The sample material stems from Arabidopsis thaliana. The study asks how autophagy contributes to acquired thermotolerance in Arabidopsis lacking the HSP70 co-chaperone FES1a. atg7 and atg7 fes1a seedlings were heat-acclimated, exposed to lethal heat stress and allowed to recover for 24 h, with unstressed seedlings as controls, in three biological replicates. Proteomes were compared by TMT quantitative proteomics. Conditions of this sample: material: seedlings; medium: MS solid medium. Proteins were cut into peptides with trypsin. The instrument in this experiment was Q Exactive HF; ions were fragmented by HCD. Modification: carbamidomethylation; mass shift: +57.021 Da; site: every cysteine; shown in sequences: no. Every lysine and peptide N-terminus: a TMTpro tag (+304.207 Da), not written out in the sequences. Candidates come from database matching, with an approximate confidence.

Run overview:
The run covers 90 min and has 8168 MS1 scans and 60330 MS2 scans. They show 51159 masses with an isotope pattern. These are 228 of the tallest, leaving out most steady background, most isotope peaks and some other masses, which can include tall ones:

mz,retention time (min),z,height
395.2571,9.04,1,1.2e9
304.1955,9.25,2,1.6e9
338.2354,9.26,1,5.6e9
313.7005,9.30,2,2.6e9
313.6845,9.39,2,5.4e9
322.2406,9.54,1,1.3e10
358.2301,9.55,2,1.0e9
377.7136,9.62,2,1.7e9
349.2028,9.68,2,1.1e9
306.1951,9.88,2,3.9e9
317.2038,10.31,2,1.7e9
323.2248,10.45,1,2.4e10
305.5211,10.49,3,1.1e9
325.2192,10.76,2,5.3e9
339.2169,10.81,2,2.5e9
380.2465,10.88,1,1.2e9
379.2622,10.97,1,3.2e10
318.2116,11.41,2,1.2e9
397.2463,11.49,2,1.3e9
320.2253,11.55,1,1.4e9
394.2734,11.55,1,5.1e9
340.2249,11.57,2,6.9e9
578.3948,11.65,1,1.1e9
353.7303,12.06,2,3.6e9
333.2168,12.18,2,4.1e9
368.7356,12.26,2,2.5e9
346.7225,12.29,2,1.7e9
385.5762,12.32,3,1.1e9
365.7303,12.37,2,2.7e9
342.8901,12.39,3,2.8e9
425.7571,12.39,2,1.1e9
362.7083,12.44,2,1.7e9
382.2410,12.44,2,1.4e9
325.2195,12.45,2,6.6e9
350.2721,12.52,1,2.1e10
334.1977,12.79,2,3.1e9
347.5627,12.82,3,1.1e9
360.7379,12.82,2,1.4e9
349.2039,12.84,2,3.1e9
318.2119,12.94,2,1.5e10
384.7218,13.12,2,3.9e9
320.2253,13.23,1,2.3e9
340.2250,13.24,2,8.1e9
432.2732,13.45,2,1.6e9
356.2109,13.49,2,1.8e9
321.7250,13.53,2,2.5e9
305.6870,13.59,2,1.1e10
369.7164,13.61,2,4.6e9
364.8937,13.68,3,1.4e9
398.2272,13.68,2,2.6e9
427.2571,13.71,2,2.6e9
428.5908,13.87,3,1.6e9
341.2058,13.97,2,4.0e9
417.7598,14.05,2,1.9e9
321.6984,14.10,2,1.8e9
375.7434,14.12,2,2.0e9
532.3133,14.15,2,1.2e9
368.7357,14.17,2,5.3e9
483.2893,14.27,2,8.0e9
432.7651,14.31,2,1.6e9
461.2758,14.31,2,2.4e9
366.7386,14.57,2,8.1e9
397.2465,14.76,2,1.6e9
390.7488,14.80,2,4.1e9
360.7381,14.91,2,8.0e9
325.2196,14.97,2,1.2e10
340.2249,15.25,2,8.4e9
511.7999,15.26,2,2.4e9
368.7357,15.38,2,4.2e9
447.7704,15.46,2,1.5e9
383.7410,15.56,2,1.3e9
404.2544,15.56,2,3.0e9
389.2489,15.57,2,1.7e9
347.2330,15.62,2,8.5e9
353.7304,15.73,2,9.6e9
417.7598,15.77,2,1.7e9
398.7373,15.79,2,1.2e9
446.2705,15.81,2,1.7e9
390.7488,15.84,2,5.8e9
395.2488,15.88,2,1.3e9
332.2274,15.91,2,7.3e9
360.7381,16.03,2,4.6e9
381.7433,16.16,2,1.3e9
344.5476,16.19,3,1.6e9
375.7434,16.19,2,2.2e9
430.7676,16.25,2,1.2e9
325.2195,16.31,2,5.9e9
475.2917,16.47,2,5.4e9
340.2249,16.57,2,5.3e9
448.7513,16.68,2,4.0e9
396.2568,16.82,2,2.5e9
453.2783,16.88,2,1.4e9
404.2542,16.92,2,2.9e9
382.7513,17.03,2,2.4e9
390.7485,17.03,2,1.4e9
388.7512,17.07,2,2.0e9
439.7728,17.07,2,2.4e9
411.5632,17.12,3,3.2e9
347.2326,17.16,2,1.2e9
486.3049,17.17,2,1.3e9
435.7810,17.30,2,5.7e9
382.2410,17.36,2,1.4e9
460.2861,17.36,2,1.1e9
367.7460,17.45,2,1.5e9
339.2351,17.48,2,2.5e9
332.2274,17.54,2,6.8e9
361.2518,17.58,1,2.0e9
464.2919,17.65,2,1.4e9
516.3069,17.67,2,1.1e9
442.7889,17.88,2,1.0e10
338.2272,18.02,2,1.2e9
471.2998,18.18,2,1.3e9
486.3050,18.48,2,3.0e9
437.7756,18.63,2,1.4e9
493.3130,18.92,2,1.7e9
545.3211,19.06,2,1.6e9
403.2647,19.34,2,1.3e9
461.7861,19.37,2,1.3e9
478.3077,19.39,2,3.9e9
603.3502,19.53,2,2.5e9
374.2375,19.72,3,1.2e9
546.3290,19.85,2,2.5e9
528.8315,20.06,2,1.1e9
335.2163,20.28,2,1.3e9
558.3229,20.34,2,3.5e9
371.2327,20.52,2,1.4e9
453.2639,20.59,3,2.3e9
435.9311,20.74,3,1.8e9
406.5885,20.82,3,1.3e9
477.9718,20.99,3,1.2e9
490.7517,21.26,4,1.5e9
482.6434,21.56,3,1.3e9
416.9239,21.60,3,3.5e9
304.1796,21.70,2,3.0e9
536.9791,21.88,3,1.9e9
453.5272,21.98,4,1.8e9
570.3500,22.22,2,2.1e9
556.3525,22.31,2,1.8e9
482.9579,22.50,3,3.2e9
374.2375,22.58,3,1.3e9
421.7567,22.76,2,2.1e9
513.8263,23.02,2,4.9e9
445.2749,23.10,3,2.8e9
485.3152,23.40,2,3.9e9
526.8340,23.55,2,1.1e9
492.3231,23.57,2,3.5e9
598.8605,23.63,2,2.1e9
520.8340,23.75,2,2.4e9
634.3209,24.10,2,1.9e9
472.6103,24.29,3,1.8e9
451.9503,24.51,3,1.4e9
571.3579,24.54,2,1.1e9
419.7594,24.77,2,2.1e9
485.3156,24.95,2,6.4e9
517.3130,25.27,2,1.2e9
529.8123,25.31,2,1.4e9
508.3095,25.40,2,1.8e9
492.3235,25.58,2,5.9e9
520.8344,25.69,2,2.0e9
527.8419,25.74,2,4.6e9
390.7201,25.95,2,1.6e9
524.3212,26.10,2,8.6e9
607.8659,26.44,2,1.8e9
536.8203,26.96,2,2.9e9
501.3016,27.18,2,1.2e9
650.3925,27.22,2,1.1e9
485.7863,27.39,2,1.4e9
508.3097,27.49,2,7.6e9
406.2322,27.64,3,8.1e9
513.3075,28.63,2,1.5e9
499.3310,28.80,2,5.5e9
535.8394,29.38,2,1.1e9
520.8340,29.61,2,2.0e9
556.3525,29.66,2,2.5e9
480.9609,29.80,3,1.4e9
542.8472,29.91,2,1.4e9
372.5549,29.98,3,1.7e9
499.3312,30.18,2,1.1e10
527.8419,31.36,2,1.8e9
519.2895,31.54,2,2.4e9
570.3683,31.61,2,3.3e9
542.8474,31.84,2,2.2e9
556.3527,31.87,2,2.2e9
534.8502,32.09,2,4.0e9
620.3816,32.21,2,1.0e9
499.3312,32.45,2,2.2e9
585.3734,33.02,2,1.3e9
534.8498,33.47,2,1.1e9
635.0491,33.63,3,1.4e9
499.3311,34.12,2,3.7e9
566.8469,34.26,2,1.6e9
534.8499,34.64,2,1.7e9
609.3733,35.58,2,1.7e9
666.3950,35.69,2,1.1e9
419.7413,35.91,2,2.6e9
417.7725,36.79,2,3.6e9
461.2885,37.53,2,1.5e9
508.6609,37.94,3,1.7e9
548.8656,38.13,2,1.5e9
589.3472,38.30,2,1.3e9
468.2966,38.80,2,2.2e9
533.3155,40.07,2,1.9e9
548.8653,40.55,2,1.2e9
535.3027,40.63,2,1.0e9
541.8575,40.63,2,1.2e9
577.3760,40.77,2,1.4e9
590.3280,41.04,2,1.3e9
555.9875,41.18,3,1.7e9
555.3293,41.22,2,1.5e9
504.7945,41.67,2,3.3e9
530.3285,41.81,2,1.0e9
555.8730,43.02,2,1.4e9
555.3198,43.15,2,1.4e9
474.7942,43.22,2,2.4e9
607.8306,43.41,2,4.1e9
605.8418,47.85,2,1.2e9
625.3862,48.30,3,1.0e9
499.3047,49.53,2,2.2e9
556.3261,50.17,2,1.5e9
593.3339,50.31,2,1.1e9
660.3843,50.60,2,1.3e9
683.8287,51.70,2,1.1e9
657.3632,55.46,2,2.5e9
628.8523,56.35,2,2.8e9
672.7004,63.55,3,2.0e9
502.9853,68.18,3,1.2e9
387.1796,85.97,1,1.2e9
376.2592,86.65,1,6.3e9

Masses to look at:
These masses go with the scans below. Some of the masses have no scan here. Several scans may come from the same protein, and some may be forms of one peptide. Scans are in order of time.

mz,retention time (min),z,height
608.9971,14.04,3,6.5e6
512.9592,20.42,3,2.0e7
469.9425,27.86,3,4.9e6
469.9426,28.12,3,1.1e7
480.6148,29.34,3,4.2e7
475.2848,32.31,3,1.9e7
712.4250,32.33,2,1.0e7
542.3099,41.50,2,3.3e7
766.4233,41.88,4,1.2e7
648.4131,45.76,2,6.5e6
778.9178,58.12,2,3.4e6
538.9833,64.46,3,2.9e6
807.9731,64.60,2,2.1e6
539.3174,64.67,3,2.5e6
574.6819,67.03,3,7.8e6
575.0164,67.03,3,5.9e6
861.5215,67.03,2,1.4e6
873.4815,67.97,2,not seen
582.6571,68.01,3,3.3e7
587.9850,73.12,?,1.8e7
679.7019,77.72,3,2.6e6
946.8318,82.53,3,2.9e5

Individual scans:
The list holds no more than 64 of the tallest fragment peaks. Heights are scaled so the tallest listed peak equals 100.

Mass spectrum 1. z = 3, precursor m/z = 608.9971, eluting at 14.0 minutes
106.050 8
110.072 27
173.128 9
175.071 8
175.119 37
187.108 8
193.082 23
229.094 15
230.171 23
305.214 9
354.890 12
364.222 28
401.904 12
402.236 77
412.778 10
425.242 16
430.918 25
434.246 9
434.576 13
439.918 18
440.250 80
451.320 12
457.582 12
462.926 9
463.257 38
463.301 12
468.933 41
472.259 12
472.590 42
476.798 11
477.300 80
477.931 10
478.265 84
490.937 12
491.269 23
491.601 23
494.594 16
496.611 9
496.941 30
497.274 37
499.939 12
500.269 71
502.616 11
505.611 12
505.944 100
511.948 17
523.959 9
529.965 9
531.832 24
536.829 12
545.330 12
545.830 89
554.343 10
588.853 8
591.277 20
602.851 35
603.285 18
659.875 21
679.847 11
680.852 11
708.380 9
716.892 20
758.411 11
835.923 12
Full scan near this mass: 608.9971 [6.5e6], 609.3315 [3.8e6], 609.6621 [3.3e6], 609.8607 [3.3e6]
Top hit: SKEHNNNTVSS
Certainty: confident, 99%
Matched peaks: 106.050 y1, 193.082 y2, 412.778 b2++, 477.300 b3++, 545.830 b4++, 602.851 b5++, 659.875 b6++, 716.892 b7++, 175.071 y2-H2O, 536.829 b4-H2O++, 708.380 b7-NH3++, 758.411 b8-H2O++, 110.072 imm(H), 305.214 intact tag

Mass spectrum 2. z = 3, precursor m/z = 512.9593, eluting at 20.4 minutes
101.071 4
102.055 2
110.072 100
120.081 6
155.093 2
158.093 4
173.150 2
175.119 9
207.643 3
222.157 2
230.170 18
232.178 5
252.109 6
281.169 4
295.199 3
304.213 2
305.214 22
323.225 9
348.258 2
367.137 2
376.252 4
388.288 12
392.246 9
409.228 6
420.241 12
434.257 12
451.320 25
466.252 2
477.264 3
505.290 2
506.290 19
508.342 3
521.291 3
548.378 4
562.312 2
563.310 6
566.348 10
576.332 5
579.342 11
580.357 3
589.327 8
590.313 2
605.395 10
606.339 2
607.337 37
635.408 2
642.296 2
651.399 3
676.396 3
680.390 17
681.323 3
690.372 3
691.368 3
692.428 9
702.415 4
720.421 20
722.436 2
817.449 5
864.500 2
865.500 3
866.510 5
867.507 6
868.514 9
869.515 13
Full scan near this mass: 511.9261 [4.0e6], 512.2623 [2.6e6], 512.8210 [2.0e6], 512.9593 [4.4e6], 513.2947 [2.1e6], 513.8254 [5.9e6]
Top hit: SNTLHNDK
Certainty: confident, 99%
Matched peaks: 451.320 y1, 566.348 y2, 680.390 y3, 817.449 y4, 409.228 y4++, 392.246 b1, 506.290 b2, 607.337 b3, 720.421 b4, 589.327 b3-H2O, 590.313 b3-NH3, 702.415 b4-H2O, 420.241 b5-H2O++, 477.264 b6-H2O++, 579.342 a3, 692.428 a4, 252.109 internal HN, 367.137 internal HND, 110.072 imm(H), 305.214 intact tag

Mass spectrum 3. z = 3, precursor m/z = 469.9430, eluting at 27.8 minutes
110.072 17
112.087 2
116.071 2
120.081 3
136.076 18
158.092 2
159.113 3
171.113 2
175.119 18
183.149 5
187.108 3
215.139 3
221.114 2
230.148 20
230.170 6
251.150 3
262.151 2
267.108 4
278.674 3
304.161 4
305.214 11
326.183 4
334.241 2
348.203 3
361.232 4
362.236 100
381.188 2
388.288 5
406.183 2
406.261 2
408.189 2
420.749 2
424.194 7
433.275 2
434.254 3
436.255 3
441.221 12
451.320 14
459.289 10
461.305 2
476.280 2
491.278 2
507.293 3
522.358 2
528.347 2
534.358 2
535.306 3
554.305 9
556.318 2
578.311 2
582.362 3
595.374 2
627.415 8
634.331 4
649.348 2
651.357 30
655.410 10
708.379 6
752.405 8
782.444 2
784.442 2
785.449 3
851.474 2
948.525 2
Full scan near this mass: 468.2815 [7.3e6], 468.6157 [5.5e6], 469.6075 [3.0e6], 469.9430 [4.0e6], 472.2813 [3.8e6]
Top hit: GPPVTPLHER with an M+1 precursor
Certainty: confident, 99%
Matched peaks: 175.119 y1, 304.161 y2, 441.221 y3, 221.114 y3++, 554.305 y4, 651.357 y5, 326.183 y5++, 752.405 y6, 851.474 y7, 948.525 y8, 362.236 b1, 459.289 b2, 655.410 b4, 158.092 y1-NH3, 424.194 y3-NH3, 634.331 y5-NH3, 334.241 a1, 528.347 a3, 627.415 a4, 251.150 internal LH, 267.108 internal HE, 348.203 internal PLH, 110.072 imm(H), 112.087 imm(R-NH3), 305.214 intact tag

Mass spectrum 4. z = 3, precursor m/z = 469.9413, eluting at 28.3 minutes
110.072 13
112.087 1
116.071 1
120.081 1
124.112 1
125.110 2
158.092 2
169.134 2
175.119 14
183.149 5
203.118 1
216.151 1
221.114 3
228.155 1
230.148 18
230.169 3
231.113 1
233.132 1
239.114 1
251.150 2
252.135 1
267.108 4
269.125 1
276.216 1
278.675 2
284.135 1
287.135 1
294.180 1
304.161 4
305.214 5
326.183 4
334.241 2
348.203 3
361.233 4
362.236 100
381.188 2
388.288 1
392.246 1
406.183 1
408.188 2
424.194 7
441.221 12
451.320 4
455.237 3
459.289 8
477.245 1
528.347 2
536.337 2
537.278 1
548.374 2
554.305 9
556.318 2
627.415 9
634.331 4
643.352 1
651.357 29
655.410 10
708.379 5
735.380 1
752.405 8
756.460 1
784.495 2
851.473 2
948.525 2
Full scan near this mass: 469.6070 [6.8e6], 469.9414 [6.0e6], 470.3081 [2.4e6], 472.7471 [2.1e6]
Top hit: GPPVTPLHER with an M+1 precursor
Certainty: confident, 99%
Matched peaks: 175.119 y1, 304.161 y2, 441.221 y3, 221.114 y3++, 554.305 y4, 651.357 y5, 326.183 y5++, 752.405 y6, 851.473 y7, 948.525 y8, 362.236 b1, 459.289 b2, 655.410 b4, 756.460 b5, 158.092 y1-NH3, 287.135 y2-NH3, 424.194 y3-NH3, 537.278 y4-NH3, 634.331 y5-NH3, 735.380 y6-NH3, 334.241 a1, 528.347 a3, 627.415 a4, 239.114 internal HE-CO, 251.150 internal LH, 267.108 internal HE, 294.180 internal PPV, 348.203 internal PLH, 477.245 internal PLHE, 110.072 imm(H), 112.087 imm(R-NH3), 305.214 intact tag

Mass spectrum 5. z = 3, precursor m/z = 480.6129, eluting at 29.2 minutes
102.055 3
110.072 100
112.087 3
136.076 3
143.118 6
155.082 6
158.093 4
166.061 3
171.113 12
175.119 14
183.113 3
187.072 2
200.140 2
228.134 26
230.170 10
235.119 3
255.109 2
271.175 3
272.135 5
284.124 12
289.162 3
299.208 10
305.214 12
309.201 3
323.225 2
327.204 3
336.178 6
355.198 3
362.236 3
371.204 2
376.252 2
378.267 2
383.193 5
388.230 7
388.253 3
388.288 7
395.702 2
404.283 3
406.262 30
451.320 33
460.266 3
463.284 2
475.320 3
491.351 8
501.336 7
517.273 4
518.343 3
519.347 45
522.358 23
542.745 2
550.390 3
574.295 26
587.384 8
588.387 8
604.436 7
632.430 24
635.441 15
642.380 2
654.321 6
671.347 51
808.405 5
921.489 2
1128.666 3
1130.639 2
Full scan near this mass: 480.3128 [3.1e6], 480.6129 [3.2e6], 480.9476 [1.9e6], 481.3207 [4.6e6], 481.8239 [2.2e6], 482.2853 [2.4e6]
Top hit: TIIHPGEVNR
Certainty: confident, 99%
Matched peaks: 175.119 y1, 289.162 y2, 388.230 y3, 517.273 y4, 574.295 y5, 671.347 y6, 336.178 y6++, 808.405 y7, 921.489 y8, 406.262 b1, 519.347 b2, 632.430 b3, 158.093 y1-NH3, 272.135 y2-NH3, 371.204 y3-NH3, 654.321 y6-NH3, 395.702 y7-H2O++, 501.336 b2-H2O, 378.267 a1, 491.351 a2, 604.436 a3, 155.082 internal PG, 187.072 internal GE, 235.119 internal HP, 284.124 internal PGE, 383.193 internal PGEV, 102.055 imm(E), 110.072 imm(H), 112.087 imm(R-NH3), 305.214 intact tag

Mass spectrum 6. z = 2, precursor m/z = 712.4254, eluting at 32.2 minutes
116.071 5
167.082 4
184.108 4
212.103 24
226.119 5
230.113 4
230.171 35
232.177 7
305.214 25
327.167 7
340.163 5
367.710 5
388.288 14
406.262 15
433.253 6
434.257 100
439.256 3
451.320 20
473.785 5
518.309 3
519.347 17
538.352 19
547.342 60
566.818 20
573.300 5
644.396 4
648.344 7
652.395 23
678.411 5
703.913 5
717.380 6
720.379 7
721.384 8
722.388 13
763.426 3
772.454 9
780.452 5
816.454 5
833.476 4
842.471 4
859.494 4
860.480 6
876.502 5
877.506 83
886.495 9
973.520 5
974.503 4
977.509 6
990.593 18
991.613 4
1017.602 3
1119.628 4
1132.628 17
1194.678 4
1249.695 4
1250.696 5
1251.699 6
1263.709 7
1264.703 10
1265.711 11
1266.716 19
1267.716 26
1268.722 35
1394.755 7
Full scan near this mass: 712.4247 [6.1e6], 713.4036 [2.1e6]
Top hit: ELPQNSK
Certainty: confident, 99%
Matched peaks: 451.320 y1, 538.352 y2, 652.395 y3, 780.452 y4, 877.506 y5, 439.256 y5++, 990.593 y6, 434.257 b1, 547.342 b2, 644.396 b3, 772.454 b4, 886.495 b5, 973.520 b6, 763.426 y4-NH3, 859.494 y5-H2O, 860.480 y5-NH3, 406.262 a1, 519.347 a2, 703.913 precursor-NH3++, 226.119 internal PQ, 340.163 internal PQN, 305.214 intact tag

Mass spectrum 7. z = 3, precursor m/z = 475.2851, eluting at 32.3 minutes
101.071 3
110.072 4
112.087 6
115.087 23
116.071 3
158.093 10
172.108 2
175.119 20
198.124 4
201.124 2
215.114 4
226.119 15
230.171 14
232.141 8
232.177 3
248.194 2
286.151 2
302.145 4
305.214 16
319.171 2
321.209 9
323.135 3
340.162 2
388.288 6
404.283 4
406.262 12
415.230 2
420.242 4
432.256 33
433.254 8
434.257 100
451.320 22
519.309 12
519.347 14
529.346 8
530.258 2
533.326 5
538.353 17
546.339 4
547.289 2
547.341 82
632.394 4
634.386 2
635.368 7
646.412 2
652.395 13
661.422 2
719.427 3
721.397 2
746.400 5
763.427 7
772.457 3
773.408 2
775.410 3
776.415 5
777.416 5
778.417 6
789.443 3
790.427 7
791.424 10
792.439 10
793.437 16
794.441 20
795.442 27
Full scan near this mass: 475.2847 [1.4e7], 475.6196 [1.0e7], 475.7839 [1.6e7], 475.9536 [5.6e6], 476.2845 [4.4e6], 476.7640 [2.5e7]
Same neutral mass as scan 6, at another charge and at about the same time. Recurring here: that scan's b1, b2, b4, y1, y2 and y3.
Top hit: ELPQNSK
Certainty: probable, 95%
Matched peaks: 451.320 y1, 538.353 y2, 652.395 y3, 434.257 b1, 547.341 b2, 772.457 b4, 634.386 y3-H2O, 635.368 y3-NH3, 763.427 y4-NH3, 406.262 a1, 519.347 a2, 198.124 internal PQ-CO, 226.119 internal PQ, 340.162 internal PQN, 101.071 imm(Q), 305.214 intact tag

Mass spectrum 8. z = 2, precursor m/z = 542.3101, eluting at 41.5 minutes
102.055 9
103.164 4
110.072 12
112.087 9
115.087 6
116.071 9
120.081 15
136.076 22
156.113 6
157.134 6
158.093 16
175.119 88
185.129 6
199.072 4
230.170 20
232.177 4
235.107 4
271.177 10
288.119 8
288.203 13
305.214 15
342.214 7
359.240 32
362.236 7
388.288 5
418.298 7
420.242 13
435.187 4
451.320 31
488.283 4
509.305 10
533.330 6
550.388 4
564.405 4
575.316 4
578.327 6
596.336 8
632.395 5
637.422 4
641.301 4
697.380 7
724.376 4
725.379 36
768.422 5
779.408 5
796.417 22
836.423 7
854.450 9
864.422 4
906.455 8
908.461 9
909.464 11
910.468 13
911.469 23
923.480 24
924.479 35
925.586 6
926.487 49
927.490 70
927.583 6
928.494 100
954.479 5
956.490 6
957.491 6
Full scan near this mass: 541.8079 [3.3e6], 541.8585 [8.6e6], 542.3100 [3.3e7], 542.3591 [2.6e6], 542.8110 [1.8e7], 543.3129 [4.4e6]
Top hit: GFSEAIR
Certainty: confident, 99%
Matched peaks: 175.119 y1, 288.203 y2, 359.240 y3, 488.283 y4, 575.316 y5, 362.236 b1, 509.305 b2, 596.336 b3, 725.379 b4, 796.417 b5, 158.093 y1-NH3, 271.177 y2-NH3, 342.214 y3-NH3, 578.327 b3-H2O, 697.380 a4, 768.422 a5, 288.119 internal SEA, 435.187 internal FSEA, 102.055 imm(E), 112.087 imm(R-NH3), 120.081 imm(F), 305.214 intact tag

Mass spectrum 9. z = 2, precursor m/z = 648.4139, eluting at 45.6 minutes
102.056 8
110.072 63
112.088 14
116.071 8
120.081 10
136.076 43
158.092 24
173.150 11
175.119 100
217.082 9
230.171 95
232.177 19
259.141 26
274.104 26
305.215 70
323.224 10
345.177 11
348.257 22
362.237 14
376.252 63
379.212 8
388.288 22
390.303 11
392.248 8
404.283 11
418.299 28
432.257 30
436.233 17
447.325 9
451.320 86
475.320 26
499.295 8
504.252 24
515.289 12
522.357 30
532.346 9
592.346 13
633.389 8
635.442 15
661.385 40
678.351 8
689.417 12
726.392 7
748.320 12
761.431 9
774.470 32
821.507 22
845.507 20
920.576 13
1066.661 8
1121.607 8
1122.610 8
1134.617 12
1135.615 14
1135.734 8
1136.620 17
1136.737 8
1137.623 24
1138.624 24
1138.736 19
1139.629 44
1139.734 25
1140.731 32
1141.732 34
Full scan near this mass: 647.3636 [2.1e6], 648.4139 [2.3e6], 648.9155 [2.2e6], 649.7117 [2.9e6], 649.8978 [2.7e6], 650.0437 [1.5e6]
Top hit: AVGELAK
Certainty: confident, 99%
Matched peaks: 451.320 y1, 522.357 y2, 635.442 y3, 821.507 y5, 920.576 y6, 376.252 b1, 475.320 b2, 532.346 b3, 661.385 b4, 774.470 b5, 845.507 b6, 348.257 a1, 447.325 a2, 633.389 a4, 102.056 imm(E), 305.215 intact tag

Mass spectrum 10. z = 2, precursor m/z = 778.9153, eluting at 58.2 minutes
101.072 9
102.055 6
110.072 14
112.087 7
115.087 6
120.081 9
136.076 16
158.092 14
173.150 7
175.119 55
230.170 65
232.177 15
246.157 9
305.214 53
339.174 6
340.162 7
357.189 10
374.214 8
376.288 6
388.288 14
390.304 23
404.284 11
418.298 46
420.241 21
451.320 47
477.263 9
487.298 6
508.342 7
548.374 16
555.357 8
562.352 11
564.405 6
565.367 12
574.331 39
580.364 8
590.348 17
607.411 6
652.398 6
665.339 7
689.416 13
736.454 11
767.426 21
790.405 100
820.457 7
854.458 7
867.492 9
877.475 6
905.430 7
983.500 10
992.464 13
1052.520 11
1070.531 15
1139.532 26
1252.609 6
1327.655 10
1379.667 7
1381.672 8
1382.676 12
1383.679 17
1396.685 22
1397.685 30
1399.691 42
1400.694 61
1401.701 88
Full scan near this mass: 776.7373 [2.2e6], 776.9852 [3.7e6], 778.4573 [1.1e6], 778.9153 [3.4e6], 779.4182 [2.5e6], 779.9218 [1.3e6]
Top hit: LFSDSESIQAR
Certainty: confident, 99%
Matched peaks: 175.119 y1, 246.157 y2, 374.214 y3, 487.298 y4, 574.331 y5, 790.405 y7, 905.430 y8, 992.464 y9, 1139.532 y10, 418.298 b1, 565.367 b2, 652.398 b3, 767.426 b4, 854.458 b5, 983.500 b6, 1070.531 b7, 158.092 y1-NH3, 357.189 y3-NH3, 1052.520 b7-H2O, 390.304 a1, 101.072 imm(Q), 102.055 imm(E), 112.087 imm(R-NH3), 120.081 imm(F), 305.214 intact tag
Another precursor seems to contribute: DGIVMGVEK [z=2] - 451.320 y1, 477.263 b2, 580.364 y2, 590.348 b3, 689.416 b4, 736.454 y4, 820.457 b5, 867.492 y5, 877.475 b6

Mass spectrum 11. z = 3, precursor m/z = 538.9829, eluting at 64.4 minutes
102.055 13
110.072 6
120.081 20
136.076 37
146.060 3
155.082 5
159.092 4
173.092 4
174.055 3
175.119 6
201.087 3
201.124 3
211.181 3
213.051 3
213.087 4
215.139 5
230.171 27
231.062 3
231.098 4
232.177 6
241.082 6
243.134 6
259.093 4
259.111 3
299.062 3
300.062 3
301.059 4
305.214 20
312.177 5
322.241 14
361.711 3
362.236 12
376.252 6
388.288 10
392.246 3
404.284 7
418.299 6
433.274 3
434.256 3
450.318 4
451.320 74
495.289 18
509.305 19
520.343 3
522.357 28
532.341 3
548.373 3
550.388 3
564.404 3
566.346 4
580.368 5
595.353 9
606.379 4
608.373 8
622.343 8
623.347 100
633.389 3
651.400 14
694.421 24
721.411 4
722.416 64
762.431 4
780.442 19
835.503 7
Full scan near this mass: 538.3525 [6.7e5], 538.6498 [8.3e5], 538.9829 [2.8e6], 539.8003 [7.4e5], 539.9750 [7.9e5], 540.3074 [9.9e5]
Top hit: GFNVIEEAK
Certainty: confident, 99%
Matched peaks: 451.320 y1, 522.357 y2, 651.400 y3, 780.442 y4, 362.236 b1, 509.305 b2, 623.347 b3, 722.416 b4, 835.503 b5, 633.389 y3-H2O, 762.431 y4-H2O, 595.353 a3, 694.421 a4, 173.092 internal EA-CO, 201.087 internal EA, 215.139 internal IE-CO, 231.098 internal EE-CO, 241.082 internal EE-H2O, 243.134 internal IE, 259.093 internal EE, 102.055 imm(E), 120.081 imm(F), 305.214 intact tag

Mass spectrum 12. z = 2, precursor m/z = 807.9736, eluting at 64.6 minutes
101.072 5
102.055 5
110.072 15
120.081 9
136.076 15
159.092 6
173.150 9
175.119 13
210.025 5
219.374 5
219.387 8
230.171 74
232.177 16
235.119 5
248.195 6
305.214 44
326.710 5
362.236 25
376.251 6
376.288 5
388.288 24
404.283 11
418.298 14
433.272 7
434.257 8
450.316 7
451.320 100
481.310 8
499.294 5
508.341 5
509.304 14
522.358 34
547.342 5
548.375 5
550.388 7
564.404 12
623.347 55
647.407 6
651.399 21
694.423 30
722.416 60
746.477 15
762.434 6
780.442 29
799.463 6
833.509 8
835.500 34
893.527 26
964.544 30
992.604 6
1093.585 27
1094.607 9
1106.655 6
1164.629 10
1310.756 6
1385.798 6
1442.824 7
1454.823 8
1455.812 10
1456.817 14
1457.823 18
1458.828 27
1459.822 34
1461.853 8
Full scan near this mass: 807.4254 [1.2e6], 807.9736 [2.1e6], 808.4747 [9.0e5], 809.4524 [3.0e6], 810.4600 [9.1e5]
The same neutral mass as scan 11, at another charge and at about the same time. Shared peaks include that scan's b2, b3, b4, b5, y1, y2, y3 and y4.
Top hit: GFNVIEEAK
Certainty: confident, 99%
Matched peaks: 451.320 y1, 522.358 y2, 651.399 y3, 780.442 y4, 893.527 y5, 992.604 y6, 362.236 b1, 509.304 b2, 623.347 b3, 722.416 b4, 835.500 b5, 964.544 b6, 1093.585 b7, 1164.629 b8, 762.434 y4-H2O, 481.310 a2, 694.423 a4, 799.463 precursor-NH3++, 102.055 imm(E), 120.081 imm(F), 305.214 intact tag

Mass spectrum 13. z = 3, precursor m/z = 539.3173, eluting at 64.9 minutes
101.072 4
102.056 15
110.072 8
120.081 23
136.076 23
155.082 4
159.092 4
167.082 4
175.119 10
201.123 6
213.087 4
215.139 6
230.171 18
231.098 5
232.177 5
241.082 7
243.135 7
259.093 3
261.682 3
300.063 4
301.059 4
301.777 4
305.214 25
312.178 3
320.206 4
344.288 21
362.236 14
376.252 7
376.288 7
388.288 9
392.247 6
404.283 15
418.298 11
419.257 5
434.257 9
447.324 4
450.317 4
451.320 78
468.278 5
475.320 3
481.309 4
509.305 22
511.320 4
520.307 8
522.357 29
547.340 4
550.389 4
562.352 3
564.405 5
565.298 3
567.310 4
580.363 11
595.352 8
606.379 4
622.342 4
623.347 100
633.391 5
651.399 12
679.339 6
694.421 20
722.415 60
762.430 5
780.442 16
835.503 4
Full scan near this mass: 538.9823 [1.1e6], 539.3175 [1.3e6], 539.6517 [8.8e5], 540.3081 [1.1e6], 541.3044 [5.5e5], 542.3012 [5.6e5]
Top hit: GFNVIEEAK with an M+1 precursor
Certainty: confident, 99%
Matched peaks: 451.320 y1, 522.357 y2, 261.682 y2++, 651.399 y3, 780.442 y4, 362.236 b1, 509.305 b2, 623.347 b3, 722.415 b4, 835.503 b5, 633.391 y3-H2O, 762.430 y4-H2O, 481.309 a2, 595.352 a3, 694.421 a4, 215.139 internal IE-CO, 231.098 internal EE-CO, 241.082 internal EE-H2O, 243.135 internal IE, 259.093 internal EE, 102.056 imm(E), 120.081 imm(F), 305.214 intact tag

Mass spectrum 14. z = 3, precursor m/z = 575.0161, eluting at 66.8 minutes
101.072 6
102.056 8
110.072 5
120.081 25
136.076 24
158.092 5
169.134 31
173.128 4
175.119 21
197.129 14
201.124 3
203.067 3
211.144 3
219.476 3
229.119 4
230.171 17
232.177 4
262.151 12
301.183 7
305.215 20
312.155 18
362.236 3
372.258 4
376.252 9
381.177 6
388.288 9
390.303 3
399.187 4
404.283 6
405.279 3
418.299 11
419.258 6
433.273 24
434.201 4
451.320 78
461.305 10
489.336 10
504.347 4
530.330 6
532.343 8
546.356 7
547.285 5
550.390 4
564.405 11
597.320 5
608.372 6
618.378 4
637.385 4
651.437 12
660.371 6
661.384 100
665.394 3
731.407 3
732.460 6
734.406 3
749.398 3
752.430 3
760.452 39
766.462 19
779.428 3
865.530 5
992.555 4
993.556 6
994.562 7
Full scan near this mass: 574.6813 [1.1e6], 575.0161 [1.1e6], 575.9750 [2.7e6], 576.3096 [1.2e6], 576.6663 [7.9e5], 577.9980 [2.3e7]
Top hit: QLDVPVDSLK with an M+1 precursor
Certainty: confident, 99%
Matched peaks: 451.320 y1, 564.405 y2, 651.437 y3, 766.462 y4, 865.530 y5, 433.273 b1, 546.356 b2, 661.384 b3, 760.452 b4, 405.279 a1, 732.460 a4, 169.134 internal VP-CO, 173.128 internal SL-CO, 197.129 internal VP, 201.124 internal SL, 203.067 internal DS, 229.119 internal LD, 312.155 internal DVP, 399.187 internal PVDS, 101.072 imm(Q), 305.215 intact tag

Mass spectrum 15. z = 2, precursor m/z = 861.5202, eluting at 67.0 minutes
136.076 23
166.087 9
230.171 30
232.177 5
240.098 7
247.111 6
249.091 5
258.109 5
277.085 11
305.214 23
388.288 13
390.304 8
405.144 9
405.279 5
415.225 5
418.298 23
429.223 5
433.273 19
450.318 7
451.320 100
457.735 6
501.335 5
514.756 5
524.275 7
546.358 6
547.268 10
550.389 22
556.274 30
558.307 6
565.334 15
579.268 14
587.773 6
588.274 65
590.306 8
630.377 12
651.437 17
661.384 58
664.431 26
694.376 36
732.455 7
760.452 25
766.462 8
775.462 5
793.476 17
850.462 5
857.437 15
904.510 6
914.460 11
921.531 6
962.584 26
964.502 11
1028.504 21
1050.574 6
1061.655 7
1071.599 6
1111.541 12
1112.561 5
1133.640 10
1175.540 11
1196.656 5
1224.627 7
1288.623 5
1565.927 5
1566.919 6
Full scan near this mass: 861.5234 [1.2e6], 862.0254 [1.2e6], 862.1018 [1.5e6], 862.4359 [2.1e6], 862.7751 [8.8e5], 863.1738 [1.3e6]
Top hit: QLDVPVDSLK
Certainty: confident, 99%
Matched peaks: 451.320 y1, 651.437 y3, 766.462 y4, 962.584 y6, 1061.655 y7, 433.273 b1, 546.358 b2, 661.384 b3, 760.452 b4, 1071.599 b7, 405.279 a1, 732.455 a4, 305.214 intact tag

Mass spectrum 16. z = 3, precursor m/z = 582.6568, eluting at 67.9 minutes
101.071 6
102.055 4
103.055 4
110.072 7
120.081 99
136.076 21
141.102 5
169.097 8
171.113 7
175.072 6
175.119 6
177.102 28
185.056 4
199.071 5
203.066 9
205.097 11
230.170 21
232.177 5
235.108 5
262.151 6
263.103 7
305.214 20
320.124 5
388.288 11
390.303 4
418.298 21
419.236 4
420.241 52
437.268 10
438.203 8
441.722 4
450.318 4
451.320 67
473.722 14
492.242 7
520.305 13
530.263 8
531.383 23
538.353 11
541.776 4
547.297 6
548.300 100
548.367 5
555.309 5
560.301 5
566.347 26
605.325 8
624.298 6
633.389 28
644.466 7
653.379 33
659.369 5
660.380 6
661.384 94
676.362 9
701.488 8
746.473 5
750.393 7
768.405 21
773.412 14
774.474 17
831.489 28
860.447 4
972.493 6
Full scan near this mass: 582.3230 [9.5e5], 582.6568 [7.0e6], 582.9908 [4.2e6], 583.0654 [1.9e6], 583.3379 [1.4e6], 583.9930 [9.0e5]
Top hit: DQLLGFDSDK
Certainty: confident, 99%
Matched peaks: 451.320 y1, 566.347 y2, 653.379 y3, 768.405 y4, 972.493 y6, 420.241 b1, 548.300 b2, 661.384 b3, 774.474 b4, 831.489 b5, 750.393 y4-H2O, 520.305 a2, 633.389 a3, 746.473 a4, 171.113 internal LG, 175.072 internal DS-CO, 177.102 internal GF-CO, 185.056 internal DS-H2O, 203.066 internal DS, 205.097 internal GF, 235.108 internal FD-CO, 263.103 internal FD, 320.124 internal GFD, 101.071 imm(Q), 120.081 imm(F), 305.214 intact tag
Another precursor seems to contribute: LILGADSPAITESR [z=3] - 175.119 y1, 262.151 y2, 492.242 y4, 531.383 b2, 605.325 y5, 644.466 b3, 676.362 y6, 701.488 b4, 773.412 y7, 860.447 y8

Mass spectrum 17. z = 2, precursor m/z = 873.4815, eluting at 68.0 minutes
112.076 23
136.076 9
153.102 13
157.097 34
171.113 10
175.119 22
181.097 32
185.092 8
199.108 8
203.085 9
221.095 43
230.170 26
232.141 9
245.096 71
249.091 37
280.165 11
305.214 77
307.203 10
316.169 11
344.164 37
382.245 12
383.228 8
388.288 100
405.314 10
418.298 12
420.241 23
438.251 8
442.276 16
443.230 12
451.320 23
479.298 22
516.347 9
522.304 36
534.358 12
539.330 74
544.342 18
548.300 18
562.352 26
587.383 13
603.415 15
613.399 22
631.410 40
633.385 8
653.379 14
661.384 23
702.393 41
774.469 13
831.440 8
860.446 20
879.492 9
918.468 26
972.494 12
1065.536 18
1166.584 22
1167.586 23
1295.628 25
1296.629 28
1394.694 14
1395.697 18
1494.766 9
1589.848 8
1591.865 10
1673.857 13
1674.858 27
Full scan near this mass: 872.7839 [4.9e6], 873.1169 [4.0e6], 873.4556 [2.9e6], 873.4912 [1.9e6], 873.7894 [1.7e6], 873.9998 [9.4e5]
Same neutral mass as scan 16, at another charge and at about the same time. Recurring here: scan 16's b1, b2, b3, b4, y1, y3 and y6.
Top hit: DQLLGFDSDK
Certainty: probable, 90%
Matched peaks: 451.320 y1, 653.379 y3, 972.494 y6, 420.241 b1, 548.300 b2, 661.384 b3, 774.469 b4, 633.385 a3, 305.214 intact tag

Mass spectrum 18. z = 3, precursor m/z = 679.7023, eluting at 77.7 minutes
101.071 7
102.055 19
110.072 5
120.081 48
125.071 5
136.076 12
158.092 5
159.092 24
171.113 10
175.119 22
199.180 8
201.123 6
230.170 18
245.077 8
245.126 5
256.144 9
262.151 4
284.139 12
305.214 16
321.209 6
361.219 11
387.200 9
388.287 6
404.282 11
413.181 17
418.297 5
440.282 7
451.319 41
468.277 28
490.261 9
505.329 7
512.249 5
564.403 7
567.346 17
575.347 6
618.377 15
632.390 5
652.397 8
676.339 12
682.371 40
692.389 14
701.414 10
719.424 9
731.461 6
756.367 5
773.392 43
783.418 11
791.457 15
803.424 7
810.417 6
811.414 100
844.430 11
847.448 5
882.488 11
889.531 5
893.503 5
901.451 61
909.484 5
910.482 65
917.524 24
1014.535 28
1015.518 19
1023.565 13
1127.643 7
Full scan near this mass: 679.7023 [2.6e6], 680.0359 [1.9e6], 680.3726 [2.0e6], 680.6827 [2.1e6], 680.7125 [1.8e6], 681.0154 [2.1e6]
Top hit: YVDEVIIGAPWEVSR
Certainty: confident, 99%
Matched peaks: 175.119 y1, 262.151 y2, 361.219 y3, 490.261 y4, 676.339 y5, 773.392 y6, 387.200 y6++, 844.430 y7, 901.451 y8, 1014.535 y9, 468.277 b1, 567.346 b2, 682.371 b3, 811.414 b4, 910.482 b5, 1023.565 b6, 158.092 y1-NH3, 245.126 y2-NH3, 756.367 y6-NH3, 440.282 a1, 783.418 a4, 882.488 a5, 171.113 internal IG, 245.077 internal DE, 256.144 internal PW-CO, 284.139 internal PW, 413.181 internal PWE, 512.249 internal PWEV, 102.055 imm(E), 136.076 imm(Y), 159.092 imm(W), 305.214 intact tag

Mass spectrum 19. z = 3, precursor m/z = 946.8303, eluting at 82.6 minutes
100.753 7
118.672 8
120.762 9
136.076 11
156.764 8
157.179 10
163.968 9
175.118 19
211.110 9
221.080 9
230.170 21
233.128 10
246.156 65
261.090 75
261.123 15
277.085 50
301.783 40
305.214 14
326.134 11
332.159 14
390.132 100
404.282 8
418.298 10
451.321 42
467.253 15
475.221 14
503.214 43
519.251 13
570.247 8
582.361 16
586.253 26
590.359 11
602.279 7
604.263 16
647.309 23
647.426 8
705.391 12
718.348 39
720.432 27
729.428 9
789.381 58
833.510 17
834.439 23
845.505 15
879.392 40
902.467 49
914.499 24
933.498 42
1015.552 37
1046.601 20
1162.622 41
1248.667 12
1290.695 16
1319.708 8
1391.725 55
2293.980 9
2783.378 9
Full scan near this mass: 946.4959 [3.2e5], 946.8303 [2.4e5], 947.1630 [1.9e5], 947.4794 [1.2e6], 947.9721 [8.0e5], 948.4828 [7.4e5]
Top hit: WVDEVISDAPYAITEDFMK with an M+1 precursor
Certainty: probable, 90%
Matched peaks: 451.321 y1, 582.361 y2, 729.428 y3, 590.359 b2, 705.391 b3, 834.439 b4, 933.498 b5, 1046.601 b6, 1248.667 b8, 136.076 imm(Y), 305.214 intact tag

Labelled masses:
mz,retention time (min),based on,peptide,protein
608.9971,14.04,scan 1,SKEHNNNTVSS,VPS51
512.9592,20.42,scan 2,SNTLHNDK,VPS51
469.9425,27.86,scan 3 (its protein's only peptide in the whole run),GPPVTPLHER with an M+1 precursor,PECT1 (rests on one peptide)
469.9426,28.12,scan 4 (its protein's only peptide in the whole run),GPPVTPLHER with an M+1 precursor,PECT1 (rests on one peptide)
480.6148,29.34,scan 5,TIIHPGEVNR,MSI4 (or a close relative)
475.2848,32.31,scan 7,ELPQNSK,MSI4 (or a close relative)
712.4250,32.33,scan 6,ELPQNSK,MSI4 (or a close relative)
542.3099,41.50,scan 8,GFSEAIR,VPS51
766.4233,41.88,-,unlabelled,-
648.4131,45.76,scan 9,AVGELAK,GGPPS1
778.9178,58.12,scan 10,LFSDSESIQAR,VPS51
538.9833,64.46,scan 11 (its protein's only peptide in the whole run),GFNVIEEAK,PER70 (rests on one peptide)
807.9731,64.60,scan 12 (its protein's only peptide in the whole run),GFNVIEEAK,PER70 (rests on one peptide)
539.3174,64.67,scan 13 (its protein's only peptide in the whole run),GFNVIEEAK with an M+1 precursor,PER70 (rests on one peptide)
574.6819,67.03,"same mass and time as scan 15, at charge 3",QLDVPVDSLK,VPS51
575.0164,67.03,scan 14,QLDVPVDSLK with an M+1 precursor,VPS51
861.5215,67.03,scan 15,QLDVPVDSLK,VPS51
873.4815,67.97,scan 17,DQLLGFDSDK,GGPPS1
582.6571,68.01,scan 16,DQLLGFDSDK,GGPPS1
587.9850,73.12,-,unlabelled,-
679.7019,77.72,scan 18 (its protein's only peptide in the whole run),YVDEVIIGAPWEVSR,PECT1 (rests on one peptide)
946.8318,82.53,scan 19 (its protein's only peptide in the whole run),WVDEVISDAPYAITEDFMK with an M+1 precursor,PECT1 (rests on one peptide)

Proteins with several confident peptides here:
- Scans 1, 2, 8, 10, 14 and 15: 5 peptides of Vacuolar protein sorting-associated protein 51 homolog (VPS51, Q0WQ75). These scans cover residues 220-230, 239-248, 299-305, 637-644 and 770-780 of its 780 residues.
- Scans 3, 4, 18 and 19: 3 peptides of Ethanolamine-phosphate cytidylyltransferase (PECT1, Q9ZVI9). These scans cover residues 99-108, 117-135 and 319-333 of its 421 residues.
- Scans 5, 6 and 7: 2 peptides of WD-40 repeat-containing protein MSI4 (MSI4, O22607). These scans cover residues 160-169 and 172-178 of its 507 residues. Each could also come from a close relative.
- Scans 9, 16 and 17: 2 peptides of Heterodimeric geranylgeranyl pyrophosphate synthase large subunit 1, chloroplastic (GGPPS1, P34802). These scans cover residues 213-219 and 346-355 of its 371 residues.